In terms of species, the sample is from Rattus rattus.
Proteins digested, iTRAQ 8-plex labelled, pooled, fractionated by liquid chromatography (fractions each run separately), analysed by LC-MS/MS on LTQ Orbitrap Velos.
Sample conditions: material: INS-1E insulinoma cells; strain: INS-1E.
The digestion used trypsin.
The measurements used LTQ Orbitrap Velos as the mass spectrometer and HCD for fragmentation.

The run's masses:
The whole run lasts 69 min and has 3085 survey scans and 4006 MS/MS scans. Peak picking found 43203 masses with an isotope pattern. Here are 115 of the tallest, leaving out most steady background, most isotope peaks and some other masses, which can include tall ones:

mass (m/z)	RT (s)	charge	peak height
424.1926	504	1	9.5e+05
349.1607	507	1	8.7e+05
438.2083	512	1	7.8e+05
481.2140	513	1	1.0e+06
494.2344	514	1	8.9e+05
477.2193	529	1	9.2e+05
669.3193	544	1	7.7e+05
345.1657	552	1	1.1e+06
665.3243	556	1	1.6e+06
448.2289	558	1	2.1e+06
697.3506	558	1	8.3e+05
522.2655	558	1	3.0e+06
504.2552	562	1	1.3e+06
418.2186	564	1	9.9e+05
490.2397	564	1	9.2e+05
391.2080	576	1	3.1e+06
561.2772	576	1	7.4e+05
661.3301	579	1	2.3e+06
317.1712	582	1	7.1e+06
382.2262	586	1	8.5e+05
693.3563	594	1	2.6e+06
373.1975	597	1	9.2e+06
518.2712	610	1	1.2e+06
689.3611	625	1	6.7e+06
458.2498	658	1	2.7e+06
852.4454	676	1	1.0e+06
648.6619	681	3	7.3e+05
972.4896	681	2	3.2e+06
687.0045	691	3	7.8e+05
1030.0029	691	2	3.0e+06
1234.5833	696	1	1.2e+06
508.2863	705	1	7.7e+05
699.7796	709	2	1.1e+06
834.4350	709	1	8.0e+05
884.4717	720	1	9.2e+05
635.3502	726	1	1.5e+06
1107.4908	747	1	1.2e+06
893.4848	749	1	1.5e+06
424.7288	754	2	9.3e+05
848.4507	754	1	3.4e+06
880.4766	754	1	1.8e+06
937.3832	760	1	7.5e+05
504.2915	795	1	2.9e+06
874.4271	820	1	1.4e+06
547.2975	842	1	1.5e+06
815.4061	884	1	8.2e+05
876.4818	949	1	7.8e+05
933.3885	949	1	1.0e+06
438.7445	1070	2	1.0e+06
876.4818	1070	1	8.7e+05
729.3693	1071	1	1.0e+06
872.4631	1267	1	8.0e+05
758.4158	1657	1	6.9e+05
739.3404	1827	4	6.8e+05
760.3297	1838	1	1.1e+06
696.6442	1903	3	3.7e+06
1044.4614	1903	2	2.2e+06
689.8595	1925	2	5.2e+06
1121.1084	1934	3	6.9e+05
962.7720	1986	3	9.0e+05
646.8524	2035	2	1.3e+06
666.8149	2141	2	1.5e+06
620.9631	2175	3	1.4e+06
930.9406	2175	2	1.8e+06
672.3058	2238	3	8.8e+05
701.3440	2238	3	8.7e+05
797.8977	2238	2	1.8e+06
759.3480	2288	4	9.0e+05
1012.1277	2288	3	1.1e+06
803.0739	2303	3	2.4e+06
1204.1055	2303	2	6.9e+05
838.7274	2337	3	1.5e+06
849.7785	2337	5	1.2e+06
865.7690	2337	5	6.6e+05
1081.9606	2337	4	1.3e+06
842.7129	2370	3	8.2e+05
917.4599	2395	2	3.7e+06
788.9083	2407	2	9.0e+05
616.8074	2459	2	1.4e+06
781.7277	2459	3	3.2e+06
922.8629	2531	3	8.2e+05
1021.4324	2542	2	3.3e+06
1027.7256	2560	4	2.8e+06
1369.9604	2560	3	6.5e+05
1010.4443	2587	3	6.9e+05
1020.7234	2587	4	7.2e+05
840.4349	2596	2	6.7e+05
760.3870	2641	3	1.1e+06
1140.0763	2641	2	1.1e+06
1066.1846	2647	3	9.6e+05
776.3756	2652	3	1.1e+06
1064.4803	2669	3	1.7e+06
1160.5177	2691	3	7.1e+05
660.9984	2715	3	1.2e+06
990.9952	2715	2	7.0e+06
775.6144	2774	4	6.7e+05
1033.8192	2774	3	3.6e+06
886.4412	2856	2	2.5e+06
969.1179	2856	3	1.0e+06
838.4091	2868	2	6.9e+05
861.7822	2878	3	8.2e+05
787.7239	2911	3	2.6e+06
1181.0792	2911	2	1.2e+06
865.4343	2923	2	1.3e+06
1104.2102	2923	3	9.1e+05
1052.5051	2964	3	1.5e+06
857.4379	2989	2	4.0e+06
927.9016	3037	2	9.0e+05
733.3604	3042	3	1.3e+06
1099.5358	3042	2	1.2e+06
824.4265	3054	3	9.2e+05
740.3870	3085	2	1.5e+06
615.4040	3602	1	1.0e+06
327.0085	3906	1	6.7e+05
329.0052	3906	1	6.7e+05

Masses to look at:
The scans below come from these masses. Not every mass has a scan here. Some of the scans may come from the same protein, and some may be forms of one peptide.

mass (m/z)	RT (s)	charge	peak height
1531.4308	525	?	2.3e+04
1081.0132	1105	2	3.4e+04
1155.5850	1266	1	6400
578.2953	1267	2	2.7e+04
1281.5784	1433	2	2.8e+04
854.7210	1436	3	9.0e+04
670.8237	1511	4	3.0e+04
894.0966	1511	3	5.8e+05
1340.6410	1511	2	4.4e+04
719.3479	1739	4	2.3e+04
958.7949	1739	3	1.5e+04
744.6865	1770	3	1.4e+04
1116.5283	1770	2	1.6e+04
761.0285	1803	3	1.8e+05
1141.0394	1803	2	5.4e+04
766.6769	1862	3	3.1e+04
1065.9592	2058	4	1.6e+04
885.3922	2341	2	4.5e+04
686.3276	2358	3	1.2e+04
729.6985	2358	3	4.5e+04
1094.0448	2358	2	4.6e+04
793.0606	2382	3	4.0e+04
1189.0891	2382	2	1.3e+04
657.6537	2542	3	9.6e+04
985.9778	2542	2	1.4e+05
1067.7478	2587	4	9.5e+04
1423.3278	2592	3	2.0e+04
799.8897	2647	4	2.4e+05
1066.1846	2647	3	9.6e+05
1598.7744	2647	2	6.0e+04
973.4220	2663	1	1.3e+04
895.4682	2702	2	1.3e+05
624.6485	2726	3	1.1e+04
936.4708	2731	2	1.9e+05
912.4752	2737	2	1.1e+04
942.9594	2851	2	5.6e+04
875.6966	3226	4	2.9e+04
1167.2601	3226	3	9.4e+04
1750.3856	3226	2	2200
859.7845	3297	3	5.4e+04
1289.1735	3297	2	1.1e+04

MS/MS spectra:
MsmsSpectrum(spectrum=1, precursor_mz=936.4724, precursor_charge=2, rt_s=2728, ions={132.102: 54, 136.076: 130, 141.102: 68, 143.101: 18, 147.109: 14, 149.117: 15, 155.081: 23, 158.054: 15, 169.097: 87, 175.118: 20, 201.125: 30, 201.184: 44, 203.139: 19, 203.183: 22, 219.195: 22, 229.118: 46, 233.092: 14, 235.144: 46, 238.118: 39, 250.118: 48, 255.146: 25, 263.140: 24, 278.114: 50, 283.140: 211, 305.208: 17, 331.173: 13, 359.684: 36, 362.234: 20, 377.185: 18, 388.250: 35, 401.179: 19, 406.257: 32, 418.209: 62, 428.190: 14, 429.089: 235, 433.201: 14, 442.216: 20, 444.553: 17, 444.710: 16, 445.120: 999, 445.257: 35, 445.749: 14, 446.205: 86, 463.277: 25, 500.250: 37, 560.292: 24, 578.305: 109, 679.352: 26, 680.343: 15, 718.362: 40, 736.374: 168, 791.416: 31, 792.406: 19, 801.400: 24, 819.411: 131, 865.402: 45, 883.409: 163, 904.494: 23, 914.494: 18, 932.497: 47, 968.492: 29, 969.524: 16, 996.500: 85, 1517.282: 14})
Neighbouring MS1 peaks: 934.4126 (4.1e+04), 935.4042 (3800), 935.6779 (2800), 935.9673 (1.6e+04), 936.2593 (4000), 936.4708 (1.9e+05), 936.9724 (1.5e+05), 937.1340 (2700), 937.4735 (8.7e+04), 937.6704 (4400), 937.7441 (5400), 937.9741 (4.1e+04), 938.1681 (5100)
ID: (+304.21)-TGDTGM(+15.99)LPANYVEAI
Reliability: confident
Annotation: 132.10 -> y1, 136.08 -> imm(Y), 203.14 -> y2, 283.14 -> int(PAN), 305.21 -> tag ion, 377.19 -> int(NYV), 406.26 -> b1, 445.26 -> b2-H2O, 446.21 -> int(PANY), 463.28 -> b2, 560.29 -> b3-H2O, 578.31 -> b3, 679.35 -> b4, 718.36 -> b5-H2O, 736.37 -> b5, 819.41 -> b6-CH4SO, 865.40 -> b6-H2O, 883.41 -> b6, 932.50 -> b7-CH4SO, 968.49 -> a7, 996.50 -> b7

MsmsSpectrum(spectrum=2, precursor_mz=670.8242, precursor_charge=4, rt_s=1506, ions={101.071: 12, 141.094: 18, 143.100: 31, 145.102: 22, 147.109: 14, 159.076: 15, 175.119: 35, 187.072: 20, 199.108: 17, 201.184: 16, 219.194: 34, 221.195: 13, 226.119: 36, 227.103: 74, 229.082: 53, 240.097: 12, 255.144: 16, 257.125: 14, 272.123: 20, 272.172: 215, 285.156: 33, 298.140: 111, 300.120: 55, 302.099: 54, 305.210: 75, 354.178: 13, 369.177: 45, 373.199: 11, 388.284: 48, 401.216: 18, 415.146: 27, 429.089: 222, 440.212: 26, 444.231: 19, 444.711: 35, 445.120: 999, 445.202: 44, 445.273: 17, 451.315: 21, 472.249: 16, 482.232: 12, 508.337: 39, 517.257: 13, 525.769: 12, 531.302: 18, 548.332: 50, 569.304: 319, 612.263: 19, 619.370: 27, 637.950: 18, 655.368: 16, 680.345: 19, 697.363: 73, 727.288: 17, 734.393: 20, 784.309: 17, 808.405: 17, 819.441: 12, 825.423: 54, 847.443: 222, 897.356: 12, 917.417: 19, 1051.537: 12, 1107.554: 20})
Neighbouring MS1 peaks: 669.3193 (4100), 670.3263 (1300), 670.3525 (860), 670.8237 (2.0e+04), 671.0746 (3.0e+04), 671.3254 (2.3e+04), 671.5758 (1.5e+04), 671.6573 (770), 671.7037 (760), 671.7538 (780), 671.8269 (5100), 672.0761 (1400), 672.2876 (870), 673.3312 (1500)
ID: (+42.01)-ADADK(+304.21)PEAAAGDDGPQQQPAEPR
Reliability: confident
Annotation: 101.07 -> imm(Q), 175.12 -> y1, 229.08 -> b2, 255.14 -> y2-NH3, 272.12 -> a3, 272.17 -> y2, 285.16 -> y5^2+, 298.14 -> int(PEA), 300.12 -> b3, 302.10 -> int(DAD), 305.21 -> tag ion, 354.18 -> int(PQQ), 369.18 -> int(PEAA), 401.22 -> y3, 415.15 -> b4, 440.21 -> int(PEAAA), 472.25 -> y4, 482.23 -> int(PQQQ), 517.26 -> y9-NH3^2+, 525.77 -> y9^2+, 569.30 -> y5, 619.37 -> int(ADK(+304.21)), 697.36 -> y6, 734.39 -> int(DADK(+304.21)), 819.44 -> a5, 825.42 -> y7, 847.44 -> b5, 917.42 -> y18^2+, 1107.55 -> y10

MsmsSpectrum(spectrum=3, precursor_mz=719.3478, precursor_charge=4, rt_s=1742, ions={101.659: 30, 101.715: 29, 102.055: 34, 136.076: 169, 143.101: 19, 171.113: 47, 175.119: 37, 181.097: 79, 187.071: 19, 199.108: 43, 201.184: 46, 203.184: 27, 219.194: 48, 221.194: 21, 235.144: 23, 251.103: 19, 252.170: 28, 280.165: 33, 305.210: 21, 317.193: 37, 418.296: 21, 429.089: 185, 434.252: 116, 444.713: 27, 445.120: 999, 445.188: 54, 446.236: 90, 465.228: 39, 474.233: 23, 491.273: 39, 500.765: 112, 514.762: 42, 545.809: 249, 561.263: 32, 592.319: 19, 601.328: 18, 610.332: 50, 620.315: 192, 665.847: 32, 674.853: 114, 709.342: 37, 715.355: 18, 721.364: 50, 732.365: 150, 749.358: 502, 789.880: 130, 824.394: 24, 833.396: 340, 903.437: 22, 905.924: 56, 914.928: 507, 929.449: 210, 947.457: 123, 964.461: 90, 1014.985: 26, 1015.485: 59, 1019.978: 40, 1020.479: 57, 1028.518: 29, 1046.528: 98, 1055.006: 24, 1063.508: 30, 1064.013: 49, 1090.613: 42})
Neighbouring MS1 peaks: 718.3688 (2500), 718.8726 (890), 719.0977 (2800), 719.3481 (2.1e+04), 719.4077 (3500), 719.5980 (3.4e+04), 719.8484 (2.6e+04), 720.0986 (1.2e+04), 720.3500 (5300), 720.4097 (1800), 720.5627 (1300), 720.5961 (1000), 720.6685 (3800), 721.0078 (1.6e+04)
ID: (+304.21)-EGEEPTVYSDDEEPK(+304.21)DEAAR
Reliability: confident
Annotation: 102.06 -> imm(E), 136.08 -> imm(Y), 171.11 -> int(PT-CO), 175.12 -> y1, 181.10 -> int(PT-H2O), 187.07 -> int(GE), 199.11 -> int(PT), 251.10 -> int(YS), 305.21 -> tag ion, 317.19 -> y3, 434.25 -> b1, 446.24 -> y4, 491.27 -> b2, 545.81 -> y7^2+, 561.26 -> y5, 592.32 -> a3, 601.33 -> y8-H2O^2+, 610.33 -> y8^2+, 620.32 -> b3, 665.85 -> y9-H2O^2+, 674.85 -> y9^2+, 709.34 -> y16^3+, 721.36 -> a4, 732.37 -> y10^2+, 749.36 -> b4, 789.88 -> y11^2+, 824.39 -> y12-H2O^2+, 833.40 -> y12^2+, 905.92 -> y13-H2O^2+, 914.93 -> y13^2+, 929.45 -> b6-H2O, 947.46 -> b6, 964.46 -> y14^2+, 1014.99 -> y15^2+, 1015.49 -> y15^2+ 13C, 1028.52 -> b7-H2O, 1046.53 -> b7, 1055.01 -> y16-NH3^2+, 1063.51 -> y16^2+, 1064.01 -> y16^2+ 13C, 1090.61 -> y7

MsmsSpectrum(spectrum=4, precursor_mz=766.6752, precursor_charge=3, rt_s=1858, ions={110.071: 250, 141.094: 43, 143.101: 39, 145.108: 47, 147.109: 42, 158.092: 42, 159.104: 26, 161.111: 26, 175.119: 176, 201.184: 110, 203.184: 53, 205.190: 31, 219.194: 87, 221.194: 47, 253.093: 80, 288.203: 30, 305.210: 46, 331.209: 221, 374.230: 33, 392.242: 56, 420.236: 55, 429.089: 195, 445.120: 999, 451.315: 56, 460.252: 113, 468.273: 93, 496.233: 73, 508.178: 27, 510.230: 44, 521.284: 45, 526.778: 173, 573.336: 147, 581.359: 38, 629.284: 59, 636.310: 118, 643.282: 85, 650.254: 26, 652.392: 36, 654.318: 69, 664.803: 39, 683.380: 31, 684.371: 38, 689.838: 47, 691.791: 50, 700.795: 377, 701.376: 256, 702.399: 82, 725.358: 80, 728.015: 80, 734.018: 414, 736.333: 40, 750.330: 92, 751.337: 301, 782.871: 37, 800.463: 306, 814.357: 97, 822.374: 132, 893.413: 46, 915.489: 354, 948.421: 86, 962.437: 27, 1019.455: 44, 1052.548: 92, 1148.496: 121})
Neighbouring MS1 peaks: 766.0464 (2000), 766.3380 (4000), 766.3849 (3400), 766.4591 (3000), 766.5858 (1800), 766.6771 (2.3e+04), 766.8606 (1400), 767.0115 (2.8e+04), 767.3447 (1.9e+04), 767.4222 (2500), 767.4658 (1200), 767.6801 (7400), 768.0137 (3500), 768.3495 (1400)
ID: no reliable match

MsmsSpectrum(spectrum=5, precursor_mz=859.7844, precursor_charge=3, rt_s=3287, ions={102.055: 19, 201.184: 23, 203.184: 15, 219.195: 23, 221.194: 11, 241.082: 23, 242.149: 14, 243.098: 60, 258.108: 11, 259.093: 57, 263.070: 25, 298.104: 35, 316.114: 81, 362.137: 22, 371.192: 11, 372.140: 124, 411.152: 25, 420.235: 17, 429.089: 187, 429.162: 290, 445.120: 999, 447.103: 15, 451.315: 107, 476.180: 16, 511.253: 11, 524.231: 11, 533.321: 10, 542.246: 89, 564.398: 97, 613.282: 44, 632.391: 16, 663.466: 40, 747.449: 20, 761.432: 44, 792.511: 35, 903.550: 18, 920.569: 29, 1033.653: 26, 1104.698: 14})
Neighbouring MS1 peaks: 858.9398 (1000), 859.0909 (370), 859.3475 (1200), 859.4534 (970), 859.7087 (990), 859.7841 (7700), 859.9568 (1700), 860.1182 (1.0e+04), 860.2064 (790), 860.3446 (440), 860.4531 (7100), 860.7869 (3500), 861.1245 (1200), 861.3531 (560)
ID: (+42.01)-AEEGIAAGGVM(+15.99)DVNTALQEVLK(+304.21)
Reliability: confident
Annotation: 102.06 -> imm(E), 242.15 -> int(GIA), 243.10 -> b2, 298.10 -> int(EEG-H2O), 316.11 -> int(EEG), 362.14 -> int(VM(+15.99)D), 371.19 -> int(LQE), 372.14 -> b3, 411.15 -> b4-H2O, 429.16 -> b4, 451.32 -> y1, 476.18 -> int(M(+15.99)DVN), 524.23 -> b5-H2O, 542.25 -> b5, 564.40 -> y2, 613.28 -> b6, 663.47 -> y3, 792.51 -> y4, 903.55 -> y5-NH3, 920.57 -> y5, 1033.65 -> y6, 1104.70 -> y7

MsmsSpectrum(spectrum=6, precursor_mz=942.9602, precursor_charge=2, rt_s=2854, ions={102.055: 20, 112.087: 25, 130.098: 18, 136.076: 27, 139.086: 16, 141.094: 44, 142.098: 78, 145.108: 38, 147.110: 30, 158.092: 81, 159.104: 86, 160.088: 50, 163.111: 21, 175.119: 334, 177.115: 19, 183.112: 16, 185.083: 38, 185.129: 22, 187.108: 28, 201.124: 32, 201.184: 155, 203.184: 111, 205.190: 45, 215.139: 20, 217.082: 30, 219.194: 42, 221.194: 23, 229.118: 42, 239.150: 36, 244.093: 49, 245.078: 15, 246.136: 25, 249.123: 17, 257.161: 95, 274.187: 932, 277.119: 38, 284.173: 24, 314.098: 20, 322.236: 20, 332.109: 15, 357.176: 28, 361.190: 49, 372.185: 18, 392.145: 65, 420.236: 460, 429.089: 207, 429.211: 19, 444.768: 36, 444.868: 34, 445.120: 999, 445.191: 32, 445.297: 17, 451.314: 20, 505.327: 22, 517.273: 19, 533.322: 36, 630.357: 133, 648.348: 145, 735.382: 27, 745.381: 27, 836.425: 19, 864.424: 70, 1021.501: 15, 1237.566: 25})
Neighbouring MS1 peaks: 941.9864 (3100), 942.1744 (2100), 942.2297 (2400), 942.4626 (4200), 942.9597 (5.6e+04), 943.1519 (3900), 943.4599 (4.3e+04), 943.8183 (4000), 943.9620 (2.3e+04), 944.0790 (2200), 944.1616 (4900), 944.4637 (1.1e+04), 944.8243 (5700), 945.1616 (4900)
ID: (+304.21)-DLDSEFEDLAGDVR
Reliability: confident
Annotation: 102.06 -> imm(E), 112.09 -> imm(R-NH3), 158.09 -> y1-NH3, 175.12 -> y1, 185.13 -> int(LA), 201.12 -> int(LD-CO), 217.08 -> int(SE), 229.12 -> int(LD), 244.09 -> int(AGD), 245.08 -> int(ED), 249.12 -> int(EF-CO), 257.16 -> y2-NH3, 274.19 -> y2, 277.12 -> int(EF), 314.10 -> int(DSE-H2O), 332.11 -> int(DSE), 357.18 -> int(DLAG), 372.19 -> y3-NH3, 392.15 -> int(FED), 420.24 -> b1, 429.21 -> y4-NH3, 445.19 -> int(LDSE), 505.33 -> a2, 517.27 -> y5, 533.32 -> b2, 630.36 -> y6, 648.35 -> b3, 735.38 -> b4, 745.38 -> y7, 836.43 -> a5, 864.42 -> b5, 1021.50 -> y9, 1237.57 -> y11

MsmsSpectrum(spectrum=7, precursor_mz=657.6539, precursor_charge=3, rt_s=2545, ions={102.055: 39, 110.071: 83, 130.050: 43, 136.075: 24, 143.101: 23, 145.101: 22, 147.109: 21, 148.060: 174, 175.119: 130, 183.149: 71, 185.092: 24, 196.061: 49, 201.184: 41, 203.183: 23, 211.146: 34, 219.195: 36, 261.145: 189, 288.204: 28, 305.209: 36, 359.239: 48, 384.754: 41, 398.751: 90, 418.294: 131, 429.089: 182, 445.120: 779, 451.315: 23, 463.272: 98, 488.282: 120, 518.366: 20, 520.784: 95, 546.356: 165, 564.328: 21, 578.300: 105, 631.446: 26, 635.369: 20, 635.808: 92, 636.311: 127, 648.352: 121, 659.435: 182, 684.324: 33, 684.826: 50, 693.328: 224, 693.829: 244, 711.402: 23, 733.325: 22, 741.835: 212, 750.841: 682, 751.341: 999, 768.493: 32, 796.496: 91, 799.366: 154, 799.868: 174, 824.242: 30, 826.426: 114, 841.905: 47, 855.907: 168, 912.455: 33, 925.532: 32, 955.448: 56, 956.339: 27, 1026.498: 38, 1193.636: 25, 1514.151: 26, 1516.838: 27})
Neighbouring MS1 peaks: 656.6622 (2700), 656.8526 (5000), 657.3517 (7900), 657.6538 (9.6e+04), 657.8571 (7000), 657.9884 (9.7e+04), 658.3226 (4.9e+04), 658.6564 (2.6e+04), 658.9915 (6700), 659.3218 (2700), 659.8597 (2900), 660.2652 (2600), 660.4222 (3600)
ID: (+304.21)-LQLHEDDDDDPLIE
Reliability: confident
Annotation: 102.06 -> imm(E), 110.07 -> imm(H), 130.05 -> y1-H2O, 148.06 -> y1, 183.15 -> int(PL-CO), 211.15 -> int(PL), 261.15 -> y2, 305.21 -> tag ion, 398.75 -> b4^2+, 418.29 -> b1, 463.27 -> b5^2+, 518.37 -> a2, 520.78 -> b6^2+, 546.36 -> b2, 578.30 -> b7^2+, 631.45 -> a3, 635.81 -> b8^2+, 636.31 -> b8^2+ 13C, 659.44 -> b3, 684.32 -> b9-H2O^2+, 684.83 -> b9-H2O^2+ 13C, 693.33 -> b9^2+, 693.83 -> b9^2+ 13C, 741.84 -> b10-H2O^2+, 750.84 -> b10^2+, 751.34 -> b10^2+ 13C, 768.49 -> a4, 796.50 -> b4, 799.37 -> b11^2+, 799.87 -> b11^2+ 13C, 855.91 -> b12^2+, 912.46 -> b13^2+, 925.53 -> b5

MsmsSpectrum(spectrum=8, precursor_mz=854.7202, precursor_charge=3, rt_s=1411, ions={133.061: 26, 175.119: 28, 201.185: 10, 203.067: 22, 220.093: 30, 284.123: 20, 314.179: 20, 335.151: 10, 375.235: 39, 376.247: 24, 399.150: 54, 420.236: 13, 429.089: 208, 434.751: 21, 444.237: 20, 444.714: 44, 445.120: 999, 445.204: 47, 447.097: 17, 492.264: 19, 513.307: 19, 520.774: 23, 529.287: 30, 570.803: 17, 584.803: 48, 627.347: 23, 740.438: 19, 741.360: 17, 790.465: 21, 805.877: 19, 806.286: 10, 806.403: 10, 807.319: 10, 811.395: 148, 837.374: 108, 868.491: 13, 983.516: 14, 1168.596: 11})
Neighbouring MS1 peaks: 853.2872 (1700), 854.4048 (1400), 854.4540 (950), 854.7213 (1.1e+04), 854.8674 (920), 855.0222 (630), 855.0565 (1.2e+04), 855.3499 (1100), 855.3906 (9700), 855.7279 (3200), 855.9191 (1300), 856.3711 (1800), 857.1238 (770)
ID: (+304.21)-AHNLQDGQISDTGDPGEDSTSN
Reliability: confident
Annotation: 133.06 -> y1, 203.07 -> y2-NH3, 220.09 -> y2, 314.18 -> b3^2+, 376.25 -> b1, 434.75 -> b5^2+, 492.26 -> b6^2+, 513.31 -> b2, 520.77 -> b7^2+, 584.80 -> b8^2+, 627.35 -> b3, 740.44 -> b4, 868.49 -> b5, 983.52 -> b6, 1168.60 -> b8

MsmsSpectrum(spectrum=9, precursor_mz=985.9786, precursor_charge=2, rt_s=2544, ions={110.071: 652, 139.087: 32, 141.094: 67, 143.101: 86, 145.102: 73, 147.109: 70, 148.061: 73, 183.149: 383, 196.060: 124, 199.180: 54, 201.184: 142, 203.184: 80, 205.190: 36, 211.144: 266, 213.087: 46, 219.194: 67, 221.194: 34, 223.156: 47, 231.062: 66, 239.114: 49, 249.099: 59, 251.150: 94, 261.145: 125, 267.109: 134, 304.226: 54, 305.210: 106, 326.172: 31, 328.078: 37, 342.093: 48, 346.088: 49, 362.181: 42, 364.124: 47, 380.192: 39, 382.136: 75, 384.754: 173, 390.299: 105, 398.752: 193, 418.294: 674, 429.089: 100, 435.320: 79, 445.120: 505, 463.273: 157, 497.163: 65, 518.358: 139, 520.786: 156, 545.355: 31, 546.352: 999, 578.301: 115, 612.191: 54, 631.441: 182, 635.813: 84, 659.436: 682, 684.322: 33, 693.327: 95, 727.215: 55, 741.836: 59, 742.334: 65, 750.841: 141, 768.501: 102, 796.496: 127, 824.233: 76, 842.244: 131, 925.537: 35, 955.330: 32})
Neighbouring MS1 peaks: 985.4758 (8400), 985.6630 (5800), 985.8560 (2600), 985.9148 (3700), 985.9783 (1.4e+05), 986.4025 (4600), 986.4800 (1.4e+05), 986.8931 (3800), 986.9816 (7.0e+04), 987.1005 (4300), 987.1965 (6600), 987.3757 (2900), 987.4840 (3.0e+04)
Same neutral mass as scan 7, at another charge and at about the same time. The peaks in common include that scan's b4, b5, b7^2+, b8^2+, b9^2+, b10^2+, y1 and y2.
ID: (+304.21)-LQLHEDDDDDPLIE
Reliability: confident
Annotation: 110.07 -> imm(H), 148.06 -> y1, 183.15 -> int(PL-CO), 211.14 -> int(PL), 213.09 -> int(DP), 223.16 -> int(LH-CO), 231.06 -> int(DD), 239.11 -> int(HE-CO), 249.10 -> int(HE-H2O), 251.15 -> int(LH), 261.15 -> y2, 267.11 -> int(HE), 305.21 -> tag ion, 326.17 -> int(DPL), 346.09 -> int(DDD), 362.18 -> int(LHE-H2O), 364.12 -> int(HED-H2O), 380.19 -> int(LHE), 382.14 -> int(HED), 390.30 -> a1, 418.29 -> b1, 497.16 -> int(HEDD), 518.36 -> a2, 546.35 -> b2, 578.30 -> b7^2+, 631.44 -> a3, 635.81 -> b8^2+, 659.44 -> b3, 684.32 -> b9-H2O^2+, 693.33 -> b9^2+, 741.84 -> b10-H2O^2+, 742.33 -> b10-NH3^2+, 750.84 -> b10^2+, 768.50 -> a4, 796.50 -> b4, 925.54 -> b5

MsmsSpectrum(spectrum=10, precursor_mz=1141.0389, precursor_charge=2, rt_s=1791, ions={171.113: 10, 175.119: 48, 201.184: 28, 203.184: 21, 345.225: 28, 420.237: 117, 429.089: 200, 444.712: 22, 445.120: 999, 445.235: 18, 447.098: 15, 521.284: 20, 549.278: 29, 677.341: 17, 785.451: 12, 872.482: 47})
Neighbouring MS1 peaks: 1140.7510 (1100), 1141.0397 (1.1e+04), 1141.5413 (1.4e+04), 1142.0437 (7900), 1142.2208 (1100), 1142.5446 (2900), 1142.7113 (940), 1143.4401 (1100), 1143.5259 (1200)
ID: (+304.21)-DEQGSAADSEDSPTIEAVR
Reliability: fairly confident
Annotation: 175.12 -> y1, 345.23 -> y3, 420.24 -> b1, 521.28 -> a2, 549.28 -> b2, 677.34 -> b3, 785.45 -> y7, 872.48 -> y8

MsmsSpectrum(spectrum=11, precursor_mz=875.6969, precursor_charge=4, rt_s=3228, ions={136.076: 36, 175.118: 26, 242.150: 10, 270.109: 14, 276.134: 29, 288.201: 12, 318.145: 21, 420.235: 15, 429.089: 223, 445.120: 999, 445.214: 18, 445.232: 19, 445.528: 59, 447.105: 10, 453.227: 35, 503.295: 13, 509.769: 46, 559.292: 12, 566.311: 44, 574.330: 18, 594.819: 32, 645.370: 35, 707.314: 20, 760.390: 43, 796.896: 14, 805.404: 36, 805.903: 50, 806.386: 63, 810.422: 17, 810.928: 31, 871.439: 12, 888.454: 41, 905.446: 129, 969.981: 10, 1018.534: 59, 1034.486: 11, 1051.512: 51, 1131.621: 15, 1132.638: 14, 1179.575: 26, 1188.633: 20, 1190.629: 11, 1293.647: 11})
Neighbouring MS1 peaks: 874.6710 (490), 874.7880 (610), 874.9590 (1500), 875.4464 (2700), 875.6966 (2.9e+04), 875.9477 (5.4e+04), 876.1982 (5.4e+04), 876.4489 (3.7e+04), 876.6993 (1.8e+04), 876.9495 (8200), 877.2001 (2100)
ID: (+304.21)-DGDDVVILGVFQGVGDPGYLQYQDAANTLR
Reliability: confident
Annotation: 136.08 -> imm(Y), 175.12 -> y1, 270.11 -> int(GDP), 288.20 -> y2, 318.15 -> int(PGY), 420.24 -> b1, 503.30 -> y4, 559.29 -> int(PGYLQ), 574.33 -> y5, 645.37 -> y6, 707.31 -> b4, 760.39 -> y7, 796.90 -> y14-NH3^2+, 805.40 -> y14^2+, 805.90 -> y14^2+ 13C, 806.39 -> b5, 871.44 -> p-NH3^4+, 888.45 -> y8, 905.45 -> b6, 1018.53 -> b7, 1034.49 -> y9-NH3, 1051.51 -> y9, 1131.62 -> b8, 1132.64 -> b8 13C, 1179.58 -> y10, 1188.63 -> b9

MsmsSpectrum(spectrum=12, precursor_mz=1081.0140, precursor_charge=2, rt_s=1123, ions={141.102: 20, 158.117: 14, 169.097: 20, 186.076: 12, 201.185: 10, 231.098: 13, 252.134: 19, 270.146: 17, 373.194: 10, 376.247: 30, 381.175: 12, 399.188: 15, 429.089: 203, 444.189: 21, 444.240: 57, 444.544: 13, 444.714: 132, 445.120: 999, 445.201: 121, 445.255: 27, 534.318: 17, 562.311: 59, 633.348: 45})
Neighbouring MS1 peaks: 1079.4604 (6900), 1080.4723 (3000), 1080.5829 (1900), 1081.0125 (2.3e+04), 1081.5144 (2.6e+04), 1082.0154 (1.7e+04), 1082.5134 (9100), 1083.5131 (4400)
ID: (+304.21)-AGEAPTENPAPATEQSSAE
Reliability: tentative
Annotation: 376.25 -> b1, 534.32 -> a3, 562.31 -> b3, 633.35 -> b4

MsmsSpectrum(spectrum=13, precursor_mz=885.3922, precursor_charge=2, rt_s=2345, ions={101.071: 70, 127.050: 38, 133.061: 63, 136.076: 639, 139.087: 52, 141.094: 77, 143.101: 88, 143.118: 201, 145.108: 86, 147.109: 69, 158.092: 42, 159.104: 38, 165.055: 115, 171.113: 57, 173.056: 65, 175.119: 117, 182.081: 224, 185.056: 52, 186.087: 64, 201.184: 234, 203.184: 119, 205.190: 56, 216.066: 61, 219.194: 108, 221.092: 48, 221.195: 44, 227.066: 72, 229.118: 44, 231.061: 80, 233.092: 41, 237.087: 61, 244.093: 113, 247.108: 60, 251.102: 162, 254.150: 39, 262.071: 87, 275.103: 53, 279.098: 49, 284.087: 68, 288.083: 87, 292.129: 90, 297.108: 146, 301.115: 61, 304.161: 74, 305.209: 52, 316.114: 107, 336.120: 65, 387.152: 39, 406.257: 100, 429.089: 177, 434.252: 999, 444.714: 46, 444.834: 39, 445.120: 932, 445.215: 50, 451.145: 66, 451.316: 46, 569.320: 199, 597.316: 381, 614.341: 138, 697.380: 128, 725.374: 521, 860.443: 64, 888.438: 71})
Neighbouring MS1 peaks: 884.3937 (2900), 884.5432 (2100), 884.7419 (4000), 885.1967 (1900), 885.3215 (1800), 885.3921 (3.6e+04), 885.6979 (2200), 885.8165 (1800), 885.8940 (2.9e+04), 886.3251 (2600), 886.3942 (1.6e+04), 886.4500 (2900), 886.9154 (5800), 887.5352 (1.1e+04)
ID: (+304.21)-EYQYGDDQGIDY
Reliability: confident
Annotation: 101.07 -> imm(Q), 136.08 -> imm(Y), 143.12 -> int(GI-CO), 158.09 -> int(QG-CO), 171.11 -> int(GI), 173.06 -> int(GD), 182.08 -> y1, 186.09 -> int(QG), 221.09 -> int(YG), 229.12 -> int(ID), 231.06 -> int(DD), 244.09 -> int(DQ), 279.10 -> y2-H2O, 288.08 -> int(GDD), 292.13 -> int(YQ), 297.11 -> y2, 301.12 -> int(DQG), 305.21 -> tag ion, 336.12 -> int(YGD), 406.26 -> a1, 434.25 -> b1, 451.15 -> int(YGDD), 569.32 -> a2, 597.32 -> b2, 697.38 -> a3, 725.37 -> b3, 860.44 -> a4, 888.44 -> b4

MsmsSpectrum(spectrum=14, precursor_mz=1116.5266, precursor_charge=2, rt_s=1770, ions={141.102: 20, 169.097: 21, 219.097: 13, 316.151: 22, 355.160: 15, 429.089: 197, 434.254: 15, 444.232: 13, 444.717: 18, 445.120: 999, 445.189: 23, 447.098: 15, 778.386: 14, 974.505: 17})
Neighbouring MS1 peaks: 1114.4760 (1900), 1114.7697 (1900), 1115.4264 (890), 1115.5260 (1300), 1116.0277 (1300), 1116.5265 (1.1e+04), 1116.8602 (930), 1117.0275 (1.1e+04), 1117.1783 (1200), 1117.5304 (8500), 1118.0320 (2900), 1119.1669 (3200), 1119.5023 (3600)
ID: (+304.21)-EAGSEPVPEQESTEAAPAE
Reliability: fairly confident
Annotation: 219.10 -> y2, 316.15 -> y3, 434.25 -> b1, 778.39 -> b5, 974.51 -> b7

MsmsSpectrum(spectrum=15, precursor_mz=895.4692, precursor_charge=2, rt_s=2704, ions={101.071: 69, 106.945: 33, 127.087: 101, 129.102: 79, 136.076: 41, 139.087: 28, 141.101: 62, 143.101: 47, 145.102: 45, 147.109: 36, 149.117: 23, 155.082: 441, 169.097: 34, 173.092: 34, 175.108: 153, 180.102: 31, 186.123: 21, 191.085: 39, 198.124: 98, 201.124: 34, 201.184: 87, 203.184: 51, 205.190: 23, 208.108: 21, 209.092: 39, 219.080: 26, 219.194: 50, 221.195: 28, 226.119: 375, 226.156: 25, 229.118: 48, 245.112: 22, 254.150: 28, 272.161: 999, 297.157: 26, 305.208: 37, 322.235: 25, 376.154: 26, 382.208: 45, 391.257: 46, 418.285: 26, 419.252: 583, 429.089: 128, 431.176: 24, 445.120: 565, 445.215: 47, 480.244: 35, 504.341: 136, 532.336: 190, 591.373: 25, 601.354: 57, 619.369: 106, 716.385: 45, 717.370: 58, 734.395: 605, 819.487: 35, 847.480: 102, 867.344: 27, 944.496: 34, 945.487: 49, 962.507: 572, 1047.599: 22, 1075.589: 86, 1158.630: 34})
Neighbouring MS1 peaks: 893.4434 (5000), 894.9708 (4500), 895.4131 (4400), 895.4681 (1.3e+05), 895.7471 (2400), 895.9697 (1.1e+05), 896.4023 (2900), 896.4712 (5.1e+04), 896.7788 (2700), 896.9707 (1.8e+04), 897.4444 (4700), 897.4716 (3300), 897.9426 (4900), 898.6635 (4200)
ID: (+304.21)-NLSDIDLM(+15.99)APQPGV
Reliability: confident
Annotation: 101.07 -> imm(Q), 127.09 -> int(PG-CO), 141.10 -> int(AP-CO), 155.08 -> int(PG), 169.10 -> int(AP), 175.11 -> y2, 191.09 -> int(M(+15.99)A-CO), 198.12 -> int(PQ-CO), 201.12 -> int(LS), 219.08 -> int(M(+15.99)A), 226.12 -> int(PQ), 229.12 -> int(DI), 254.15 -> y3-H2O, 272.16 -> y3, 297.16 -> int(APQ), 305.21 -> tag ion, 376.15 -> int(DLM(+15.99)), 382.21 -> y4-H2O, 391.26 -> a1, 419.25 -> b1, 431.18 -> int(SDID), 480.24 -> y5-NH3, 504.34 -> a2, 532.34 -> b2, 591.37 -> a3, 601.35 -> b3-H2O, 619.37 -> b3, 716.39 -> b4-H2O, 717.37 -> b4-NH3, 734.40 -> b4, 819.49 -> a5, 847.48 -> b5, 944.50 -> b6-H2O, 945.49 -> b6-NH3, 962.51 -> b6, 1047.60 -> a7, 1075.59 -> b7, 1158.63 -> b8-CH4SO

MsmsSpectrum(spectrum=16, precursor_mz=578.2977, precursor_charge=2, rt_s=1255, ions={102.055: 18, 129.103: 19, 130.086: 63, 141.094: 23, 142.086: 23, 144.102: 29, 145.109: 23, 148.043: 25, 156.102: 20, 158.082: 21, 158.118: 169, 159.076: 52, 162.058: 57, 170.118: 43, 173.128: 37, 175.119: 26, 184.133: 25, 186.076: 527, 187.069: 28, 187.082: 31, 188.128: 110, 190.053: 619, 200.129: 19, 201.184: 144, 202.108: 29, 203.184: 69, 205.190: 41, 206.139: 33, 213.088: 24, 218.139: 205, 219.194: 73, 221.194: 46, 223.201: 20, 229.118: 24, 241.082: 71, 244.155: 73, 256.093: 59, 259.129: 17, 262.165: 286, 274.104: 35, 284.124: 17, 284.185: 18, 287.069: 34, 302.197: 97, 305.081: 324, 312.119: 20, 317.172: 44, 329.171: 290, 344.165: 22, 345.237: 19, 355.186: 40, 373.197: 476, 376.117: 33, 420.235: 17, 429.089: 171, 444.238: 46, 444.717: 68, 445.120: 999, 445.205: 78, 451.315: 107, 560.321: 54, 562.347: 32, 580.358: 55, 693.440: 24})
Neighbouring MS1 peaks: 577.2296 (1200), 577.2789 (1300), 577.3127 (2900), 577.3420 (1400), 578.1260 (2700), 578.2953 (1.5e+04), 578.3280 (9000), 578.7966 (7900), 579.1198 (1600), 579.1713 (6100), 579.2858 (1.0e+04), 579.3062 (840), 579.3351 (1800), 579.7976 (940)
ID: (+42.01)-M(+15.99)DASLEK(+304.21)
Reliability: confident
Annotation: 102.06 -> imm(E), 162.06 -> a1, 190.05 -> b1, 241.08 -> b2-CH4SO, 256.09 -> int(DAS-H2O), 274.10 -> int(DAS), 287.07 -> b2-H2O, 305.08 -> b2, 312.12 -> b3-CH4SO, 376.12 -> b3, 451.32 -> y1, 562.35 -> y2-H2O, 580.36 -> y2, 693.44 -> y3

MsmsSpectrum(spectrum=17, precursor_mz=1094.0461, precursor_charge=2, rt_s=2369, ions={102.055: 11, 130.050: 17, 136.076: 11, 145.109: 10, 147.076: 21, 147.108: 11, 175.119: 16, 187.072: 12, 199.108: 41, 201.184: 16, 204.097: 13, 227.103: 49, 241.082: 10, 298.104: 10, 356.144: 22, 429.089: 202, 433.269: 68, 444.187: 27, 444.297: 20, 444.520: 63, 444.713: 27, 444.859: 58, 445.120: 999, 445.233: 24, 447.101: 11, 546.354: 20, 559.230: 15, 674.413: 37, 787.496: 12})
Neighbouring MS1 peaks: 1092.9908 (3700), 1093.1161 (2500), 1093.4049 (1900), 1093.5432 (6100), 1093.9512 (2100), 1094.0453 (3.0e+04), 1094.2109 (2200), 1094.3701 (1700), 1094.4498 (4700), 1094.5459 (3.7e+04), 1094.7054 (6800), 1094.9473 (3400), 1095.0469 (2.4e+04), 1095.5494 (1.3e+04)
ID: (+304.21)-QLQIQIDNQNEPEEGQ
Reliability: fairly confident
Annotation: 102.06 -> imm(E), 130.05 -> y1-NH3, 147.08 -> y1, 187.07 -> y2-NH3, 204.10 -> y2, 433.27 -> b1, 546.35 -> b2, 559.23 -> y5, 674.41 -> b3, 787.50 -> b4

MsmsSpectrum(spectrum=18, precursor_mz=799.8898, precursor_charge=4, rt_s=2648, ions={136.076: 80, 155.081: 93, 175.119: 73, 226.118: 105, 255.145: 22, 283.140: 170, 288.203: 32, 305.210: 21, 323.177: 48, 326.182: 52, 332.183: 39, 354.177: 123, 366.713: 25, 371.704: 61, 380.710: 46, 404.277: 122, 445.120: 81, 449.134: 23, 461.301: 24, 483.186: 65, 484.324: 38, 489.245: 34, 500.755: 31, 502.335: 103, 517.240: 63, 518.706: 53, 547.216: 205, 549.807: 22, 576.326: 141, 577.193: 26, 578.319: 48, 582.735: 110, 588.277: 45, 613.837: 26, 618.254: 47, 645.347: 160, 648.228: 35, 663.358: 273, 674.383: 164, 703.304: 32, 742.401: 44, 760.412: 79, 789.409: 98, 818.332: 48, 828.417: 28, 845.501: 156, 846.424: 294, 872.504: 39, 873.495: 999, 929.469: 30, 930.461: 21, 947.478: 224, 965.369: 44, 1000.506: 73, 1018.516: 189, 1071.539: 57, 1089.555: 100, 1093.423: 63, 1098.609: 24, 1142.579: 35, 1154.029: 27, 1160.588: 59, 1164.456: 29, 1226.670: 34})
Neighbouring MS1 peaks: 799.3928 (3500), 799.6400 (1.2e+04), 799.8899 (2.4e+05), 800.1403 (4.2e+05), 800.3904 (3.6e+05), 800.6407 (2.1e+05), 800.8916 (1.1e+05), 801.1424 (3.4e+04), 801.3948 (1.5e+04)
ID: (+304.21)-VGDSPIPGAGAYADDM(+15.99)AGAAAATGDGDTLLR
Reliability: confident
Annotation: 136.08 -> imm(Y), 155.08 -> int(PG), 175.12 -> y1, 226.12 -> int(PGA), 283.14 -> int(PGAG), 288.20 -> y2, 305.21 -> tag ion, 354.18 -> int(PGAGA), 404.28 -> b1, 449.13 -> int(ADDM(+15.99)), 461.30 -> b2, 484.32 -> y4-H2O, 500.76 -> y10-H2O^2+, 502.34 -> y4, 517.24 -> int(PGAGAY), 576.33 -> b3, 645.35 -> b4-H2O, 663.36 -> b4, 674.38 -> y6, 742.40 -> b5-H2O, 760.41 -> b5, 789.41 -> y7, 828.42 -> y8-H2O, 845.50 -> a6, 846.42 -> y8, 873.50 -> b6, 929.47 -> y9-H2O, 930.46 -> y9-NH3, 947.48 -> y9, 1000.51 -> y10-H2O, 1018.52 -> y10, 1071.54 -> y11-H2O, 1089.56 -> y11, 1098.61 -> b9, 1142.58 -> y12-H2O, 1160.59 -> y12, 1226.67 -> b11

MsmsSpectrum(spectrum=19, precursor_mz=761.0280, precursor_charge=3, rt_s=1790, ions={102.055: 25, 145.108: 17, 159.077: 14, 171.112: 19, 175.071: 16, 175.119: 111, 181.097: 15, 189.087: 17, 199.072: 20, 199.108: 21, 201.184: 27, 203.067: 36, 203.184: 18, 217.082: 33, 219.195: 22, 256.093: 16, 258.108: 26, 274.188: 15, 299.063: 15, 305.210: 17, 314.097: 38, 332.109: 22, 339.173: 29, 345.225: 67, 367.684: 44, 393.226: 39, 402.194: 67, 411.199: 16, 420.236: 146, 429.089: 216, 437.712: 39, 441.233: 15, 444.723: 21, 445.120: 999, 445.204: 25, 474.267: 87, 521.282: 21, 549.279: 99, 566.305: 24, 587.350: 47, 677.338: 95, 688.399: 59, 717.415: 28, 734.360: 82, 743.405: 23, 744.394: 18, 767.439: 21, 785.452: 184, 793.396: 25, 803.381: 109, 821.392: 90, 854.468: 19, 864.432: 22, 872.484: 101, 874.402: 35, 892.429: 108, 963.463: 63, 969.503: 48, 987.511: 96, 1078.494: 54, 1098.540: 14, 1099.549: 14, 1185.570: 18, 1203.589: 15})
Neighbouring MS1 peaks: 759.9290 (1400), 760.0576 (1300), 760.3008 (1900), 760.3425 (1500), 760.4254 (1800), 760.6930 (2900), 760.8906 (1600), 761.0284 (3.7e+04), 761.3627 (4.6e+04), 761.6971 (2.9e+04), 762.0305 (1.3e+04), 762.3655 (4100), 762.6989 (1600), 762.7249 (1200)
Same neutral mass as scan 10, at another charge and at about the same time. Shared peaks include that scan's b1, b2, b3, y1, y3, y7 and y8.
ID: (+304.21)-DEQGSAADSEDSPTIEAVR
Reliability: confident
Annotation: 102.06 -> imm(E), 159.08 -> int(SA), 171.11 -> int(AV), 175.07 -> int(DS-CO), 175.12 -> y1, 181.10 -> int(PT-H2O), 189.09 -> int(SE-CO), 199.07 -> int(SE-H2O), 199.11 -> int(PT), 203.07 -> int(DS), 217.08 -> int(SE), 258.11 -> int(EQ), 274.19 -> y2, 305.21 -> tag ion, 314.10 -> int(DSE-H2O), 332.11 -> int(DSE), 345.23 -> y3, 393.23 -> y7^2+, 420.24 -> b1, 441.23 -> int(PTIE), 474.27 -> y4, 521.28 -> a2, 549.28 -> b2, 587.35 -> y5, 677.34 -> b3, 688.40 -> y6, 734.36 -> b4, 767.44 -> y7-H2O, 785.45 -> y7, 793.40 -> a5, 803.38 -> b5-H2O, 821.39 -> b5, 854.47 -> y8-H2O, 864.43 -> a6, 872.48 -> y8, 892.43 -> b6, 963.46 -> b7, 969.50 -> y9-H2O, 987.51 -> y9, 1078.49 -> b8, 1098.54 -> y10-H2O, 1099.55 -> y10-H2O 13C, 1185.57 -> y11-H2O, 1203.59 -> y11

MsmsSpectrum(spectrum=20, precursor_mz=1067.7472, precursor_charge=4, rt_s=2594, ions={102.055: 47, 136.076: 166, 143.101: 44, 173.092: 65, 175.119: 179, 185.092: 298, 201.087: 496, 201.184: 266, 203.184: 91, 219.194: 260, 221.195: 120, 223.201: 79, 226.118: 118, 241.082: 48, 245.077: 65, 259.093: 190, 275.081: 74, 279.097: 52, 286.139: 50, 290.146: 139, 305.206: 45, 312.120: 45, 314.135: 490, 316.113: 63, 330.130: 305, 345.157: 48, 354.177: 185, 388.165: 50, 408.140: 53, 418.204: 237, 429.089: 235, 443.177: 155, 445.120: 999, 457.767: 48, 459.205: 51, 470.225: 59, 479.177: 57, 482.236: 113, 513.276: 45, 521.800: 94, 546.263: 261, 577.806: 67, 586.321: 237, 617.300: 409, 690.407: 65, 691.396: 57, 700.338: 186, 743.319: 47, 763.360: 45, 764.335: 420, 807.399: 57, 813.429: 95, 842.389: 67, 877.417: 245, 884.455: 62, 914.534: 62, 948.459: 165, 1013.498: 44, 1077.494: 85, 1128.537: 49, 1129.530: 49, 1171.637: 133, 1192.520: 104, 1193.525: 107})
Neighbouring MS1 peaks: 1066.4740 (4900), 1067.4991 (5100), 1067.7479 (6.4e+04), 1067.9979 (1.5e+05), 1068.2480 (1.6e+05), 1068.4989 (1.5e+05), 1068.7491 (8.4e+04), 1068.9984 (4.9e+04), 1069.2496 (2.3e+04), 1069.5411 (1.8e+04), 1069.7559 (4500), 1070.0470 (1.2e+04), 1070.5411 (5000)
ID: (+42.01)-AAEEPQQQK(+304.21)QEPLGSDSEGVNC(+57.02)LAYDEAIM(+15.99)AQQDR
Reliability: fairly confident
Annotation: 102.06 -> imm(E), 136.08 -> imm(Y), 173.09 -> int(AE-CO), 175.12 -> y1, 185.09 -> b2, 201.09 -> int(AE), 226.12 -> int(PQ), 241.08 -> int(EE-H2O), 245.08 -> int(DE), 259.09 -> int(EE), 275.08 -> int(NC(+57.02)), 279.10 -> int(YD), 286.14 -> a3, 290.15 -> y2, 312.12 -> int(AEE-H2O), 314.14 -> b3, 316.11 -> int(DEA), 330.13 -> int(AEE), 345.16 -> int(C(+57.02)LA), 354.18 -> int(PQQ), 388.17 -> int(NC(+57.02)L), 408.14 -> int(YDE), 418.20 -> y3, 443.18 -> b4, 459.21 -> int(NC(+57.02)LA), 470.23 -> int(PLGSD), 479.18 -> int(AYDE), 482.24 -> int(PQQQ), 546.26 -> y4, 617.30 -> y5, 690.41 -> int(K(+304.21)QE), 700.34 -> y6-CH4SO, 764.34 -> y6, 813.43 -> y7-CH4SO, 877.42 -> y7, 884.46 -> y8-CH4SO, 914.53 -> int(PQQQK(+304.21)), 948.46 -> y8, 1013.50 -> y9-CH4SO, 1077.49 -> y9, 1128.54 -> y10-CH4SO, 1129.53 -> y10-CH4SO 13C, 1192.52 -> y10, 1193.53 -> y10 13C

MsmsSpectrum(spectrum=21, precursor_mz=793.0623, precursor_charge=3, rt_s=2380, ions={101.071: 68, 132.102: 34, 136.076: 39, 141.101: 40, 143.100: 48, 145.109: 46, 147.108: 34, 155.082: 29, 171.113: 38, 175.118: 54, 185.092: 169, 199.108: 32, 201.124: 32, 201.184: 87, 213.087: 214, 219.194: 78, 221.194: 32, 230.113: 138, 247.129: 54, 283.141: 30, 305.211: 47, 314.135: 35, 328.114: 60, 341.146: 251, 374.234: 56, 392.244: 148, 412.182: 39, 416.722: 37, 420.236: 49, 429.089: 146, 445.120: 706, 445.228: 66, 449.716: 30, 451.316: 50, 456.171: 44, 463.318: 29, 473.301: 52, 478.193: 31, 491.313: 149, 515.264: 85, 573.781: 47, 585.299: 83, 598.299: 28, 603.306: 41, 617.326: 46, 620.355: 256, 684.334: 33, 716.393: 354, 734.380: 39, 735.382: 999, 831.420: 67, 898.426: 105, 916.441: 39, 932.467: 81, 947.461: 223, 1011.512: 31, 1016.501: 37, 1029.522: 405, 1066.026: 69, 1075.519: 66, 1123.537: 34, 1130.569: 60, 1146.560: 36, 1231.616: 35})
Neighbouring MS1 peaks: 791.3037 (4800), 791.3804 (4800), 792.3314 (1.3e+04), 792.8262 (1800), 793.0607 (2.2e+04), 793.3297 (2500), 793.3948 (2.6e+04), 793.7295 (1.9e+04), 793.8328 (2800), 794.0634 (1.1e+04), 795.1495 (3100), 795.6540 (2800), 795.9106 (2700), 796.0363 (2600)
ID: (+304.21)-SVEDPDQATTPTDVRDVDL
Reliability: confident
Annotation: 101.07 -> imm(Q), 132.10 -> y1, 171.11 -> int(TP-CO), 185.09 -> int(DP-CO), 199.11 -> int(TP), 213.09 -> int(DP), 247.13 -> y2, 305.21 -> tag ion, 314.14 -> int(PTD), 328.11 -> int(DPD), 341.15 -> int(PDQ), 392.24 -> b1, 412.18 -> int(PDQA), 456.17 -> int(DPDQ), 463.32 -> a2, 473.30 -> b2-H2O, 491.31 -> b2, 515.26 -> y9^2+, 617.33 -> y5, 620.36 -> b3, 684.33 -> int(PTDVRD), 716.39 -> y6, 735.38 -> b4, 831.42 -> y7, 932.47 -> y8, 947.46 -> b6, 1011.51 -> y9-H2O, 1016.50 -> b16^2+, 1029.52 -> y9, 1066.03 -> b17^2+, 1075.52 -> b7, 1123.54 -> b18^2+, 1130.57 -> y10, 1146.56 -> b8, 1231.62 -> y11

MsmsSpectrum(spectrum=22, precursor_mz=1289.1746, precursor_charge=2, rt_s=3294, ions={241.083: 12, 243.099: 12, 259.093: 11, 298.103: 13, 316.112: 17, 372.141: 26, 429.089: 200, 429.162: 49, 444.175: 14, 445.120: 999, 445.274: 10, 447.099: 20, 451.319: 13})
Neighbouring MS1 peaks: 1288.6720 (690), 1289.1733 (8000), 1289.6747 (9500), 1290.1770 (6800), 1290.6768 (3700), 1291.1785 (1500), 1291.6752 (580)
Same neutral mass as scan 5, at another charge and at about the same time. The peaks in common include that scan's b2, b3, b4 and y1.
ID: (+42.01)-AEEGIAAGGVM(+15.99)DVNTALQEVLK(+304.21)
Reliability: tentative
Annotation: 243.10 -> b2, 372.14 -> b3, 429.16 -> b4, 451.32 -> y1

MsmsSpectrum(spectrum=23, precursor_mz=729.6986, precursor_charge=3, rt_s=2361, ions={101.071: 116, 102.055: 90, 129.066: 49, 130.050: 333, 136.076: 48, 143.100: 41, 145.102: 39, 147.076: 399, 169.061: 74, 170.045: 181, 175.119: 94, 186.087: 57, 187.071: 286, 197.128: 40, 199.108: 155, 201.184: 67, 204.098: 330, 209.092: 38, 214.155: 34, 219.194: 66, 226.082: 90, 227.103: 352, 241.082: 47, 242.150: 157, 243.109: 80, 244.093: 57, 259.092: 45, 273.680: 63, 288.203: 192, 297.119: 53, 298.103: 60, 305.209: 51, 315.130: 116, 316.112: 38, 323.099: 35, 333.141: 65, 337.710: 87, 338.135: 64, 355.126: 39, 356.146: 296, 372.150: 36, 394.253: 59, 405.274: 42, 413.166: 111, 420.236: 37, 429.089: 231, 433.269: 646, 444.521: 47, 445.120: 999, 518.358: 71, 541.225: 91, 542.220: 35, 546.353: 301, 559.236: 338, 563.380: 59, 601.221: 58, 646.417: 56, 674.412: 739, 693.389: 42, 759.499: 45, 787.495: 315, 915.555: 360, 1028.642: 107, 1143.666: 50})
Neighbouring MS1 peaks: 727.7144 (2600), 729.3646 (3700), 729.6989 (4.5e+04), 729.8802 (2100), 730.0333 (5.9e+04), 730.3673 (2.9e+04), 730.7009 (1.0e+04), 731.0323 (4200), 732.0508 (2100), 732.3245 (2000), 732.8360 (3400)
The same neutral mass as scan 17, in a different charge state and at about the same time. Shared peaks include scan 17's b1, b2, b3, b4, y1, y2 and y5.
ID: (+304.21)-QLQIQIDNQNEPEEGQ
Reliability: confident
Annotation: 101.07 -> imm(Q), 102.06 -> imm(E), 129.07 -> y1-H2O, 130.05 -> y1-NH3, 147.08 -> y1, 186.09 -> y2-H2O, 187.07 -> y2-NH3, 199.11 -> int(EP-CO), 204.10 -> y2, 209.09 -> int(EP-H2O), 214.16 -> int(LQ-CO), 226.08 -> int(NE-H2O), 227.10 -> int(EP), 241.08 -> int(EE-H2O), 242.15 -> int(LQ), 243.11 -> int(NQ), 244.09 -> int(NE), 259.09 -> int(EE), 305.21 -> tag ion, 315.13 -> y3-H2O, 316.11 -> y3-NH3, 333.14 -> y3, 338.14 -> int(EPE-H2O), 356.15 -> int(EPE), 372.15 -> int(QNE), 405.27 -> a1, 413.17 -> int(PEEG), 433.27 -> b1, 518.36 -> a2, 541.23 -> y5-H2O, 542.22 -> y5-H2O 13C, 546.35 -> b2, 559.24 -> y5, 646.42 -> a3, 674.41 -> b3, 759.50 -> a4, 787.50 -> b4, 915.56 -> b5, 1028.64 -> b6, 1143.67 -> b7

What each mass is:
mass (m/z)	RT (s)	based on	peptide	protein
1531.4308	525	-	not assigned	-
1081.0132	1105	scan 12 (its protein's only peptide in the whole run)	(+304.21)-AGEAPTENPAPATEQSSAE (uncertain)	Ybx3, if the peptide is right (rests on one peptide)
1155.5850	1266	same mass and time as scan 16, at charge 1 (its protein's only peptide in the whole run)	(+42.01)-M(+15.99)DASLEK(+304.21)	Pdxdc1 (rests on one peptide)
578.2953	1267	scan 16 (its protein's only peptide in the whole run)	(+42.01)-M(+15.99)DASLEK(+304.21)	Pdxdc1 (rests on one peptide)
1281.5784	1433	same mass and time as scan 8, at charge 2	(+304.21)-AHNLQDGQISDTGDPGEDSTSN	Kif21a
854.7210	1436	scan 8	(+304.21)-AHNLQDGQISDTGDPGEDSTSN	Kif21a
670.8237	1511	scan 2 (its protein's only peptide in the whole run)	(+42.01)-ADADK(+304.21)PEAAAGDDGPQQQPAEPR	Myef2 (rests on one peptide)
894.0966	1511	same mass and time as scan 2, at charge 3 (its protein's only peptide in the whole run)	(+42.01)-ADADK(+304.21)PEAAAGDDGPQQQPAEPR	Myef2 (rests on one peptide)
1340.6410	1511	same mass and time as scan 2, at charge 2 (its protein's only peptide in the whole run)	(+42.01)-ADADK(+304.21)PEAAAGDDGPQQQPAEPR	Myef2 (rests on one peptide)
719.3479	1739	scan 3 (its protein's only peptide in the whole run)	(+304.21)-EGEEPTVYSDDEEPK(+304.21)DEAAR	Pgrmc1 (rests on one peptide)
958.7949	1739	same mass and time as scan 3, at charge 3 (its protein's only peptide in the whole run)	(+304.21)-EGEEPTVYSDDEEPK(+304.21)DEAAR	Pgrmc1 (rests on one peptide)
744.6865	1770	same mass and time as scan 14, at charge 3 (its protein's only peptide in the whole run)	(+304.21)-EAGSEPVPEQESTEAAPAE	Fip1l1 (rests on one peptide)
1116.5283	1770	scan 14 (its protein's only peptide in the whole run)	(+304.21)-EAGSEPVPEQESTEAAPAE	Fip1l1 (rests on one peptide)
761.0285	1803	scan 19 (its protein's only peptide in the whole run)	(+304.21)-DEQGSAADSEDSPTIEAVR	Alad (rests on one peptide)
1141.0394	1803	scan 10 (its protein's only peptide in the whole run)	(+304.21)-DEQGSAADSEDSPTIEAVR	Alad (rests on one peptide)
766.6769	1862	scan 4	not assigned	-
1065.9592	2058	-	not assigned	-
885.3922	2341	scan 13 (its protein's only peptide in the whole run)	(+304.21)-EYQYGDDQGIDY	Cnn3 (rests on one peptide)
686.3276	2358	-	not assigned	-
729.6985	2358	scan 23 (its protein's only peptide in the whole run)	(+304.21)-QLQIQIDNQNEPEEGQ	Gprasp2 (rests on one peptide)
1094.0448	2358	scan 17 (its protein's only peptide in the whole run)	(+304.21)-QLQIQIDNQNEPEEGQ	Gprasp2 (rests on one peptide)
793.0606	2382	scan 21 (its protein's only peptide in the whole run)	(+304.21)-SVEDPDQATTPTDVRDVDL	Ccnd2 (rests on one peptide)
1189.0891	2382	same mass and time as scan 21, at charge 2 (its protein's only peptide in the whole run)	(+304.21)-SVEDPDQATTPTDVRDVDL	Ccnd2 (rests on one peptide)
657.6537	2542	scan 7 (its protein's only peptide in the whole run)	(+304.21)-LQLHEDDDDDPLIE	Enpp4 (rests on one peptide)
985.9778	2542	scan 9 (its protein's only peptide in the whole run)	(+304.21)-LQLHEDDDDDPLIE	Enpp4 (rests on one peptide)
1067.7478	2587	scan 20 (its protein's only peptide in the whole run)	(+42.01)-AAEEPQQQK(+304.21)QEPLGSDSEGVNC(+57.02)LAYDEAIM(+15.99)AQQDR	Otub1 (rests on one peptide)
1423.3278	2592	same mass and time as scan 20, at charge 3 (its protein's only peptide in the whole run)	(+42.01)-AAEEPQQQK(+304.21)QEPLGSDSEGVNC(+57.02)LAYDEAIM(+15.99)AQQDR	Otub1 (rests on one peptide)
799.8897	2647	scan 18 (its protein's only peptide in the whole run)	(+304.21)-VGDSPIPGAGAYADDM(+15.99)AGAAAATGDGDTLLR	Aga (rests on one peptide)
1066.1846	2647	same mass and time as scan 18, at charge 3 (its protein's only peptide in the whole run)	(+304.21)-VGDSPIPGAGAYADDM(+15.99)AGAAAATGDGDTLLR	Aga (rests on one peptide)
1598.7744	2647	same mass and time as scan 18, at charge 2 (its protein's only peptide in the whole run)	(+304.21)-VGDSPIPGAGAYADDM(+15.99)AGAAAATGDGDTLLR	Aga (rests on one peptide)
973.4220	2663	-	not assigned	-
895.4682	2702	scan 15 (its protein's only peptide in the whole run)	(+304.21)-NLSDIDLM(+15.99)APQPGV	Tomm6 (rests on one peptide)
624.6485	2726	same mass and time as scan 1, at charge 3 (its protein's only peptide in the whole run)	(+304.21)-TGDTGM(+15.99)LPANYVEAI	Lasp1 (rests on one peptide)
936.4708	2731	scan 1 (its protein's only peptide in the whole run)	(+304.21)-TGDTGM(+15.99)LPANYVEAI	Lasp1 (rests on one peptide)
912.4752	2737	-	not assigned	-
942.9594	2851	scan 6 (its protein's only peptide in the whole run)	(+304.21)-DLDSEFEDLAGDVR	Pdzd8 (rests on one peptide)
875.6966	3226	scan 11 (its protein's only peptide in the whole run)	(+304.21)-DGDDVVILGVFQGVGDPGYLQYQDAANTLR	Pdia4 (rests on one peptide)
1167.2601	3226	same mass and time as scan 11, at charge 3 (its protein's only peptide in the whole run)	(+304.21)-DGDDVVILGVFQGVGDPGYLQYQDAANTLR	Pdia4 (rests on one peptide)
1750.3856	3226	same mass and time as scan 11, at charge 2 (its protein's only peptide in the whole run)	(+304.21)-DGDDVVILGVFQGVGDPGYLQYQDAANTLR	Pdia4 (rests on one peptide)
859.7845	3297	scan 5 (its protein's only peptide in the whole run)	(+42.01)-AEEGIAAGGVM(+15.99)DVNTALQEVLK(+304.21)	Rps12 (rests on one peptide)
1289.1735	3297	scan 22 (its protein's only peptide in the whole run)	(+42.01)-AEEGIAAGGVM(+15.99)DVNTALQEVLK(+304.21) (uncertain)	Rps12, if the peptide is right (rests on one peptide)